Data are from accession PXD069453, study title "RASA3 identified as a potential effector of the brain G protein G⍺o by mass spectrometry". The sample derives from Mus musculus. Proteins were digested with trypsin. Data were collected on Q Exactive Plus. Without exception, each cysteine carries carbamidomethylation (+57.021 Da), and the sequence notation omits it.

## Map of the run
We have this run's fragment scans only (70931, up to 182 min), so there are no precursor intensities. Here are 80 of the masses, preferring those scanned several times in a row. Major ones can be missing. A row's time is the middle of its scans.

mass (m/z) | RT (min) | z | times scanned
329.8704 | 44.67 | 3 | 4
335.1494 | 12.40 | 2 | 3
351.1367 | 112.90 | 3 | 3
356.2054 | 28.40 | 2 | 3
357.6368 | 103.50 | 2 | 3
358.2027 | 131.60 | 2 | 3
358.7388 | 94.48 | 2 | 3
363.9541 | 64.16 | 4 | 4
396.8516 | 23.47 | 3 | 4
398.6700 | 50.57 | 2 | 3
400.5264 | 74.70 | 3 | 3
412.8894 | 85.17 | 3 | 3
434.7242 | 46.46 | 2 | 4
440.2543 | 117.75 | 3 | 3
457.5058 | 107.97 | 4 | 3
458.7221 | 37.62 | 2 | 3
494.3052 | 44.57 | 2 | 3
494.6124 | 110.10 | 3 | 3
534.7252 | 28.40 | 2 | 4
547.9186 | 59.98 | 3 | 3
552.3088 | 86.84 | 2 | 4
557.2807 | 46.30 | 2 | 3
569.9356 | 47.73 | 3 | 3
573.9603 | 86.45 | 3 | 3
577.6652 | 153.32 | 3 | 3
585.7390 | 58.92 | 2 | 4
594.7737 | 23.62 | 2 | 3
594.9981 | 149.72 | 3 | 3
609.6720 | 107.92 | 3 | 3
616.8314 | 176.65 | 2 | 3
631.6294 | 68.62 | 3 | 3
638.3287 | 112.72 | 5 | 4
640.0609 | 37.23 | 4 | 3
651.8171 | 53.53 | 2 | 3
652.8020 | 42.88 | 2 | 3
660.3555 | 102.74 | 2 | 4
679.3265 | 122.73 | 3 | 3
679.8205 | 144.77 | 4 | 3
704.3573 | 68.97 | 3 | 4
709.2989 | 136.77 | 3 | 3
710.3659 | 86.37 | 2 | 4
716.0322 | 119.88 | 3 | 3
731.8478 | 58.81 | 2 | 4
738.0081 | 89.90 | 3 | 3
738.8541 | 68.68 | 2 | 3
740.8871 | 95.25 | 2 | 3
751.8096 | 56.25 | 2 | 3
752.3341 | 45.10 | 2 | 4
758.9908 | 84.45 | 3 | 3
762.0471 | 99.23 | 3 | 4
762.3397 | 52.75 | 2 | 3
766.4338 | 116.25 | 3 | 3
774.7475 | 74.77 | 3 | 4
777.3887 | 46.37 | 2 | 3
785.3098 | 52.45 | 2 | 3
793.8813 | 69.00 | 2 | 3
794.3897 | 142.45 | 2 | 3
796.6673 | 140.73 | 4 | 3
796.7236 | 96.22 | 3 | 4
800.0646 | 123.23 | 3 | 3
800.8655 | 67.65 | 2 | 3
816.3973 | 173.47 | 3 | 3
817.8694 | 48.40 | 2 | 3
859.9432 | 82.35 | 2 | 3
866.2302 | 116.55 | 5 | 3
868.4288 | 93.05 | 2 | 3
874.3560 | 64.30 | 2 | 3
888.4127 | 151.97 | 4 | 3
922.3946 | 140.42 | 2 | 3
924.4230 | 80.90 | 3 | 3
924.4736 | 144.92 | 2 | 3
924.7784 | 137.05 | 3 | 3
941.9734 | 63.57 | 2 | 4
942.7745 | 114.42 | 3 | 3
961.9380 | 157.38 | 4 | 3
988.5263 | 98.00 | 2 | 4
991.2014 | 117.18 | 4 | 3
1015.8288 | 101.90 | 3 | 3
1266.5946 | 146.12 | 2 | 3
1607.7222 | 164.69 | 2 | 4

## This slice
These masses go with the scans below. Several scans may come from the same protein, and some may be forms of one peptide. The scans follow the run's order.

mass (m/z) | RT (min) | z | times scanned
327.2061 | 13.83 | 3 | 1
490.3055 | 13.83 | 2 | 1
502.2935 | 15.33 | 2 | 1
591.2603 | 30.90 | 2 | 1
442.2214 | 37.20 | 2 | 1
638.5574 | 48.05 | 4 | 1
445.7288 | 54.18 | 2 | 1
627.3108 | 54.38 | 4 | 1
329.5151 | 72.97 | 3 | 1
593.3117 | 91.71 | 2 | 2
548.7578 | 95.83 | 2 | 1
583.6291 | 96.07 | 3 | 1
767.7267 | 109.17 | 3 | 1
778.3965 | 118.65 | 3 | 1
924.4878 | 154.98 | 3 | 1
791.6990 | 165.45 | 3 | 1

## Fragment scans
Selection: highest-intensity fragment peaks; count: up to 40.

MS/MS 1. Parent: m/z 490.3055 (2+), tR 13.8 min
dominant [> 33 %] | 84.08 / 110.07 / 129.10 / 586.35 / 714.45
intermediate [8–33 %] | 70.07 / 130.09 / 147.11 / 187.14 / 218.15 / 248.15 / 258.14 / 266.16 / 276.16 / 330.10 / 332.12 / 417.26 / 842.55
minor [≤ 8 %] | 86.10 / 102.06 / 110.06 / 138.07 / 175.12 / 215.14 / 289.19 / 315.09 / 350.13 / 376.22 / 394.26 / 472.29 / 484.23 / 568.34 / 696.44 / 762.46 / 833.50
What each peak is:
70.07: imm(P)
84.08: imm(K-NH3)
86.10: imm(L/I)
110.07: imm(H)
129.10: y1-H2O
130.09: y1-NH3
147.11: y1
218.15: y2
248.15: b2-H2O
266.16: b2
289.19: y3
376.22: y4
394.26: b3
417.26: b8++
568.34: y6-H2O
586.35: y6
696.44: y7-H2O
714.45: y7
762.46: b7
833.50: b8
842.55: y8
ID: HKKPLSAAK
Match probability: 0.99
Other contenders: none in contention
Source protein: Sorbin and SH3 domain-containing protein 1 (Sorbs1, Q62417)

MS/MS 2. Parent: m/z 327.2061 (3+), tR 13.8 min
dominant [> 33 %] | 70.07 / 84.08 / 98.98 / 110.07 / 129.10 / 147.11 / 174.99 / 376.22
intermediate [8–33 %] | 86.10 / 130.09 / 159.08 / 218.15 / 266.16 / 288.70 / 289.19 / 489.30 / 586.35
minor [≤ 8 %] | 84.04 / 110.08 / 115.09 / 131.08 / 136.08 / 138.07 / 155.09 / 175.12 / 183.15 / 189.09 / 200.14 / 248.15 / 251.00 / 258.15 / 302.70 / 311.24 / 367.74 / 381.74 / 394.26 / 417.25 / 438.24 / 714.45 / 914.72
The same neutral mass as scan 1, in a different charge state and at about the same time. The peaks in common include that scan's b3, b8++, y1, y2, y3, y4, y6 and y7.
What each peak is:
70.07: imm(P)
84.08: imm(K-NH3)
86.10: imm(L/I)
110.07: imm(H)
129.10: y1-H2O
130.09: y1-NH3
131.08: SA-CO internal
147.11: y1
159.08: SA internal
200.14: y2-H2O
218.15: y2
248.15: b2-H2O
266.16: b2
289.19: y3
302.70: b5++
376.22: y4
381.74: b7++
394.26: b3
417.25: b8++
489.30: y5
586.35: y6
714.45: y7
ID: HKKPLSAAK
Match probability: 0.99
Other contenders: none in contention
Source protein: Sorbin and SH3 domain-containing protein 1 (Sorbs1, Q62417)

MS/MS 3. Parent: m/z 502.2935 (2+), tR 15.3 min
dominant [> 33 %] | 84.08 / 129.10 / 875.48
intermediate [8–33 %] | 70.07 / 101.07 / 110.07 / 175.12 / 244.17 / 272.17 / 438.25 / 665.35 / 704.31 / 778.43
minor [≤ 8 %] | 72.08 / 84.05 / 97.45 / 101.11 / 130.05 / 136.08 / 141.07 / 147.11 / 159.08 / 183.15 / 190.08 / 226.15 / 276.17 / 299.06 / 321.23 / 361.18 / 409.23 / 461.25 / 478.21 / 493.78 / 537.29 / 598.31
What each peak is:
70.07: imm(P)
84.05: imm(Q-NH3)
84.08: imm(K-NH3)
101.07: imm(Q)
101.11: a1
110.07: imm(H)
175.12: y1
226.15: b2
272.17: y2
321.23: b3-H2O
409.23: y3
438.25: y7++
493.78: prec-NH3++
537.29: y4
665.35: y5
778.43: y6
875.48: y7
ID: KPLQQHPR
Match probability: 0.99
Other contenders: none in contention
Source protein: Sorbin and SH3 domain-containing protein 1 (Sorbs1, Q62417)

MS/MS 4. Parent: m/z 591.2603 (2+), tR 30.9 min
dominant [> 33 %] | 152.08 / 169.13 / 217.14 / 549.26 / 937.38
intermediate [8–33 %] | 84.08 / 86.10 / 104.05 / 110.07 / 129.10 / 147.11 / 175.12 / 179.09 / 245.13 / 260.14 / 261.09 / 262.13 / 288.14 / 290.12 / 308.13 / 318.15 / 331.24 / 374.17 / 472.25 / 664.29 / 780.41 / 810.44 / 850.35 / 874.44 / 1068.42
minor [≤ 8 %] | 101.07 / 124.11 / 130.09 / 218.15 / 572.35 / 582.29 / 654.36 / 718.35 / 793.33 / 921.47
What each peak is:
86.10: imm(L/I)
104.05: imm(M)
175.12: y1
217.14: a2
245.13: b2
549.26: y5
664.29: y6
793.33: y7
850.35: y8
937.38: y9
1068.42: y10
ID: LMSGEDGTSER
Match probability: 0.99
Other contenders: none in contention
Source protein: LIM and calponin homology domains-containing protein 1 (Limch1, Q3UH68)

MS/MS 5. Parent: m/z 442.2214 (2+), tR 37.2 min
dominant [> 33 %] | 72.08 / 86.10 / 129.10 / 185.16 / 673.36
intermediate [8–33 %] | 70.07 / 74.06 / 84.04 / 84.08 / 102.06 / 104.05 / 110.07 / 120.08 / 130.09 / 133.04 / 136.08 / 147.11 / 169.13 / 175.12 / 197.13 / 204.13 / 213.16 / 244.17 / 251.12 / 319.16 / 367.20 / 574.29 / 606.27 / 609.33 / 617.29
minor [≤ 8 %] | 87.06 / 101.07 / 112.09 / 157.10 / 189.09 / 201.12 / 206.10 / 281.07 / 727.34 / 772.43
What each peak is:
72.08: imm(V)
74.06: imm(T)
84.08: imm(K-NH3)
129.10: a2
130.09: y1-NH3
133.04: imm(C(cam))
136.08: imm(Y)
147.11: y1
157.10: b2
204.13: y2
367.20: y3
727.34: y6
ID: GVCTVYGK
Match probability: 0.70
Other contenders: none in contention
Source protein: F-actin-capping protein subunit alpha-2 (Capza2, P47754), if the peptide is right

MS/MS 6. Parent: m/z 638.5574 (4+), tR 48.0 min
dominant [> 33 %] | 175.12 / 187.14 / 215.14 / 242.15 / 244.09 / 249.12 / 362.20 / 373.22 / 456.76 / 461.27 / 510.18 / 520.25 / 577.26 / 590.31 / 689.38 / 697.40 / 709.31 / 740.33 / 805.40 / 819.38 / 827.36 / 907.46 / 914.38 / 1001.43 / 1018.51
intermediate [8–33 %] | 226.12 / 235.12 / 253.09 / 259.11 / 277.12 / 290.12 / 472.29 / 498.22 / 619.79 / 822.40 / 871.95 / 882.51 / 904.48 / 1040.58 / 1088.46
What each peak is:
175.12: y1
373.22: y3
472.29: y4
697.40: y6
871.95: y16++
882.51: y8
1040.58: y10
ID: ADLPCHDPQDQPHSAGKPQVPTR
Match probability: 0.90
Other contenders: none in contention
Source protein: Sorbin and SH3 domain-containing protein 1 (Sorbs1, Q62417)

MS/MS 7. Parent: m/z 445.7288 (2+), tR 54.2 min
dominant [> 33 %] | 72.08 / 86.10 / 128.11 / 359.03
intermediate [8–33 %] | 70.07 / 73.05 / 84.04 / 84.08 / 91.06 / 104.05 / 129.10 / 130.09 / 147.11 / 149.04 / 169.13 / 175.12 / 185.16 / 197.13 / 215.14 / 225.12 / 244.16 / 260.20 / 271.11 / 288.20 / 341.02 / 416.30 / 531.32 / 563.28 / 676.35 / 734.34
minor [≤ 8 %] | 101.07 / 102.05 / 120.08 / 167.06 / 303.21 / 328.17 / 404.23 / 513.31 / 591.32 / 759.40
What each peak is:
70.07: imm(P)
72.08: imm(V)
84.08: imm(K-NH3)
104.05: imm(M)
129.10: y1-H2O
130.09: y1-NH3
147.11: y1
328.17: b3
563.28: y5
759.40: y7
ID: MPVPMTSK
Match probability: 0.40
Other contenders: none in contention
Source protein: Sickle tail protein (Skt, A2AQ25), if the peptide is right

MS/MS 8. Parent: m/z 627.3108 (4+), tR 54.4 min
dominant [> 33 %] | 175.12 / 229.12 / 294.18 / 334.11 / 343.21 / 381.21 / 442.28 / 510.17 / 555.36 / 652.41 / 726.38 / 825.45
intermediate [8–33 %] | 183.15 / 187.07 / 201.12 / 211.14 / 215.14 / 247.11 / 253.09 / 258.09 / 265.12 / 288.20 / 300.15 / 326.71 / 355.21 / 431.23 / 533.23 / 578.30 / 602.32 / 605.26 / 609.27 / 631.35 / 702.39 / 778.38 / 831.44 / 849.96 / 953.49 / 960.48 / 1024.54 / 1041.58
What each peak is:
175.12: y1
187.07: b2
300.15: b3
326.71: y6++
343.21: y3
442.28: y4
510.17: PCHD internal
555.36: y5
578.30: PHSAGK internal
652.41: y6
ID: ADLPCHDPQDQPHSAGKPLVPAR
Match probability: 0.90
Other contenders: none in contention
Source protein: a variant or close relative of Sorbin and SH3 domain-containing protein 1 (Sorbs1, Q62417)

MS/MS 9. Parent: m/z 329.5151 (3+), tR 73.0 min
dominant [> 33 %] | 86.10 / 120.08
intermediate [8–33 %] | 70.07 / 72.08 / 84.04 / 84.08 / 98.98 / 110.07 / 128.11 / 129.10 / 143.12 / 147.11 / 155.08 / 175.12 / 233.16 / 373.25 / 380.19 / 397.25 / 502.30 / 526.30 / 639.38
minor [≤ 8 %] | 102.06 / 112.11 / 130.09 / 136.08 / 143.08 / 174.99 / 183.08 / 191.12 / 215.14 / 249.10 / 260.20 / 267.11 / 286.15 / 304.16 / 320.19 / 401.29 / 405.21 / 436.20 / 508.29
What each peak is:
84.04: imm(E-H2O)
84.08: imm(K-NH3)
86.10: imm(L/I)
102.06: a1
110.07: imm(H)
120.08: imm(F)
129.10: y1-H2O
130.09: y1-NH3
147.11: y1
183.08: b2-H2O
249.10: EH-H2O internal
260.20: y2
267.11: EH internal
320.19: y5++
380.19: LEH internal
397.25: y3
508.29: y4-H2O
526.30: y4
639.38: y5
ID: EAFLEHLK
Match probability: 0.99
Other contenders: none in contention
Source protein: Sickle tail protein (Skt, A2AQ25)

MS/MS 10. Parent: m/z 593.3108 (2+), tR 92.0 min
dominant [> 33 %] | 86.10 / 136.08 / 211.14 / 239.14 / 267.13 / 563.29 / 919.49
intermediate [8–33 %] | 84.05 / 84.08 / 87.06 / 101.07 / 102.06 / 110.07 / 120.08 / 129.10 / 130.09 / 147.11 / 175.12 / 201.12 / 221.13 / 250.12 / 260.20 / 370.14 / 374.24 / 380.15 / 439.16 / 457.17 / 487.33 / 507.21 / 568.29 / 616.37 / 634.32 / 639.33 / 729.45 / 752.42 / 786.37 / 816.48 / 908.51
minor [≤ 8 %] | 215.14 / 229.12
What each peak is:
84.05: a1
84.08: imm(K-NH3)
86.10: imm(L/I)
87.06: imm(N)
101.07: imm(Q)
102.06: imm(E)
129.10: y1-H2O
130.09: y1-NH3
147.11: y1
260.20: y2
370.14: b4
374.24: y3
439.16: b5-H2O
457.17: b5
487.33: y4
616.37: y5
729.45: y6
816.48: y7
ID: (pyro)-QGSNSIEINIK
Match probability: 0.99
Other contenders: none in contention
Source protein: LIM and calponin homology domains-containing protein 1 (Limch1, Q3UH68)

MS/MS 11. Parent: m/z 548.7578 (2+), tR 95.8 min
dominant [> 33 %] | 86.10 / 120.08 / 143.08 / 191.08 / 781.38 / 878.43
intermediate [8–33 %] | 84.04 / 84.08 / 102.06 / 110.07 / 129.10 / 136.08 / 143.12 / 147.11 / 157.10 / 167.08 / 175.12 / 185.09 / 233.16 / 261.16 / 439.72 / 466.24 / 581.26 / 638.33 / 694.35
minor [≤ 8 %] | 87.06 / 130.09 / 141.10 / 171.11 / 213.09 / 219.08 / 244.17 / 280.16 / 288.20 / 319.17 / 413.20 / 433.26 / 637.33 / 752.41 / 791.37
What each peak is:
86.10: imm(L/I)
120.08: imm(F)
157.10: PS-CO internal
167.08: PS-H2O internal
175.12: y1
185.09: PS internal
191.08: a2
219.08: b2
319.17: y3
413.20: PSLD internal
439.72: y8++
466.24: y4
581.26: y5
694.35: y6
781.38: y7
878.43: y8
ID: SMPSLDFSGR
Match probability: 0.99
Other contenders: none in contention
Source protein: Sorbin and SH3 domain-containing protein 1 (Sorbs1, Q62417)

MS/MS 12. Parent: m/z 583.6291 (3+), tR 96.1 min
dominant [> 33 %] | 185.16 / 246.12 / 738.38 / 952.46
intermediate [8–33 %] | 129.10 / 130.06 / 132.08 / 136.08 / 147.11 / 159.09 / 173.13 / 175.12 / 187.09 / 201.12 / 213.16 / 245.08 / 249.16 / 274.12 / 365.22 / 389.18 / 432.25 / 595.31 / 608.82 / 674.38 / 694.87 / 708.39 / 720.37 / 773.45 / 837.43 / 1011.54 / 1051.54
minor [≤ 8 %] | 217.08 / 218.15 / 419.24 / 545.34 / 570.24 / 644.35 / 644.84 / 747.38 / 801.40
What each peak is:
159.09: imm(W)
175.12: y1
246.12: a2
274.12: b2
419.24: y3
608.82: y11++
644.35: y12++
644.84: y12++ isotope
694.87: y13++
738.38: y14++
801.40: y7-NH3
1011.54: y9-NH3
ID: SWSTATSPLGGERPFR
Match probability: 0.90
Other contenders: none in contention
Source protein: LIM and calponin homology domains-containing protein 1 (Limch1, Q3UH68)

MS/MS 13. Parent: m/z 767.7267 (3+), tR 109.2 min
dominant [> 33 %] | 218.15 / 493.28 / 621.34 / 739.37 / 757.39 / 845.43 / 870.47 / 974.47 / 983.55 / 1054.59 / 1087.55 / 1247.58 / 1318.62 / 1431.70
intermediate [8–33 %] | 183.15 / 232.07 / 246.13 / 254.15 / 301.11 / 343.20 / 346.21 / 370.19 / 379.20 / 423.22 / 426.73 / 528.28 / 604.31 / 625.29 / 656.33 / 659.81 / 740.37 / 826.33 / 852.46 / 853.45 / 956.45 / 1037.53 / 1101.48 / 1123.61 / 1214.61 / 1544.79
What each peak is:
218.15: y2
232.07: AC internal
301.11: DGQ internal
343.20: b3
346.21: y3
370.19: b7-H2O++
379.20: b7++
423.22: y7++
426.73: b8-H2O++
493.28: y4
604.31: y5-NH3
621.34: y5
656.33: b6
659.81: y11++
739.37: b7-H2O
757.39: b7
845.43: y7
852.46: b8-H2O
853.45: b8-NH3
870.47: b8
956.45: y8-H2O
974.47: y8
983.55: b9
1054.59: b10
1087.55: y9
1214.61: b11
1247.58: y10
1318.62: y11
1431.70: y12
1544.79: y13
ID: KVDGQQTIIACIESHQFQAK
Match probability: 0.99
Other contenders: none in contention
Source protein: F-actin-capping protein subunit alpha-2 (Capza2, P47754)

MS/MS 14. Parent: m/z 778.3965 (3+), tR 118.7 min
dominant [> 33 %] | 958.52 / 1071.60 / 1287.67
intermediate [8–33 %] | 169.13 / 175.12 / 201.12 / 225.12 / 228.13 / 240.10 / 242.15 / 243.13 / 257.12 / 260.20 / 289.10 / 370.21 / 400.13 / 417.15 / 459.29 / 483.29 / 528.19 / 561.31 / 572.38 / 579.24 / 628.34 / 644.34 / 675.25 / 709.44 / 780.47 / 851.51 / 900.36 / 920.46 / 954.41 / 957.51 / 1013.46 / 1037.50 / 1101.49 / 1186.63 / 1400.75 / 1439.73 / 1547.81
What each peak is:
225.12: b2-NH3
242.15: b2
260.20: y2
370.21: b3
417.15: QQC internal
459.29: y4
572.38: y5
644.34: y12++
709.44: y6
780.47: y7
851.51: y8
1037.50: b18++
1071.60: y10
1186.63: y11
1287.67: y12
1400.75: y13
1547.81: y14
ID: LQQQCQFITDGYAAHLAQLK
Match probability: 0.99
Other contenders: none in contention
Source protein: Membrane-associated phosphatidylinositol transfer protein 2 (Pitpnm2, Q6ZPQ6)

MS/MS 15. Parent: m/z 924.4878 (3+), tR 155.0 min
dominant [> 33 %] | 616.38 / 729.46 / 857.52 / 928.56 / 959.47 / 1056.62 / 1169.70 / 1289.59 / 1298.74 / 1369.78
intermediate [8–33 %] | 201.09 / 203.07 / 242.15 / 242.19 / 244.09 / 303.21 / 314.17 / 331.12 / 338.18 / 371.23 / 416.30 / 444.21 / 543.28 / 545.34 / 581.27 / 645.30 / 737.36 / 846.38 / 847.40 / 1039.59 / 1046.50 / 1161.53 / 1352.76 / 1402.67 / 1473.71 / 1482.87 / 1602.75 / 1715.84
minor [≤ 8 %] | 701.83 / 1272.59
What each peak is: none
ID: no peptide assigned

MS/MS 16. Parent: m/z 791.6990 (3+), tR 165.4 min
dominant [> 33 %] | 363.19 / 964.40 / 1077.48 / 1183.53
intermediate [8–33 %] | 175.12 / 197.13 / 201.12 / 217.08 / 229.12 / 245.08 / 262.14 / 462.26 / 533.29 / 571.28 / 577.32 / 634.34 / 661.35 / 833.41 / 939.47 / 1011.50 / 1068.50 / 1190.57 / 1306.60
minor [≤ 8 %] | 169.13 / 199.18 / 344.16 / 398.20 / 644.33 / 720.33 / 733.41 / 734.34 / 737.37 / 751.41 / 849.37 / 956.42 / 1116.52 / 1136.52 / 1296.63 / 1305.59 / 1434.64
What each peak is:
201.12: VT internal
217.08: TD internal
229.12: DL internal
245.08: DE internal
262.14: y2
363.19: y3
462.26: y4
533.29: y5
571.28: b5
644.33: y6-NH3
661.35: y6
734.34: b6
849.37: b7
939.47: y8
956.42: b16++
964.40: b8
1068.50: y9
1077.48: b9
1183.53: y10
1190.57: b10
1296.63: y11
1305.59: b11
1434.64: b12
ID: VRGEEYDDLLDEFMQAVTDK
Match probability: 0.99
Other contenders: none in contention
Source protein: NADP-dependent malic enzyme, mitochondrial (Me3, Q8BMF3)

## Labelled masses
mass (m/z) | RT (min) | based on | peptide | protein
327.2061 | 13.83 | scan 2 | HKKPLSAAK | Sorbs1
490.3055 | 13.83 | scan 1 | HKKPLSAAK | Sorbs1
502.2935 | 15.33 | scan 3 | KPLQQHPR | Sorbs1
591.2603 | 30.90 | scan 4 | LMSGEDGTSER | Limch1
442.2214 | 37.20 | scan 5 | GVCTVYGK (uncertain) | Capza2, if the peptide is right
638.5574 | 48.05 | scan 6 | ADLPCHDPQDQPHSAGKPQVPTR | Sorbs1
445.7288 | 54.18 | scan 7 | MPVPMTSK (only a guess) | Skt, if the peptide is right
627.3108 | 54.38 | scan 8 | ADLPCHDPQDQPHSAGKPLVPAR | a variant or close relative of Sorbs1
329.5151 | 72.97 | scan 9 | EAFLEHLK | Skt
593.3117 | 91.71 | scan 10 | (pyro)-QGSNSIEINIK | Limch1
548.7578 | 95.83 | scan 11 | SMPSLDFSGR | Sorbs1
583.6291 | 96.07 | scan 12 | SWSTATSPLGGERPFR | Limch1
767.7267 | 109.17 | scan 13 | KVDGQQTIIACIESHQFQAK | Capza2
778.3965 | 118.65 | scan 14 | LQQQCQFITDGYAAHLAQLK | Pitpnm2
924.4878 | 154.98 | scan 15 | unknown | -
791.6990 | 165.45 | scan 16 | VRGEEYDDLLDEFMQAVTDK | Me3

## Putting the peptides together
- Scans 1, 2, 3, 6, 8 and 11: 5 peptides of Sorbin and SH3 domain-containing protein 1 (Sorbs1, Q62417) or of its close relatives.
- Scans 4, 10 and 12: 3 peptides of LIM and calponin homology domains-containing protein 1 (Limch1, Q3UH68). These scans cover residues 297-312, 395-405 and 609-619 of its 1057 residues.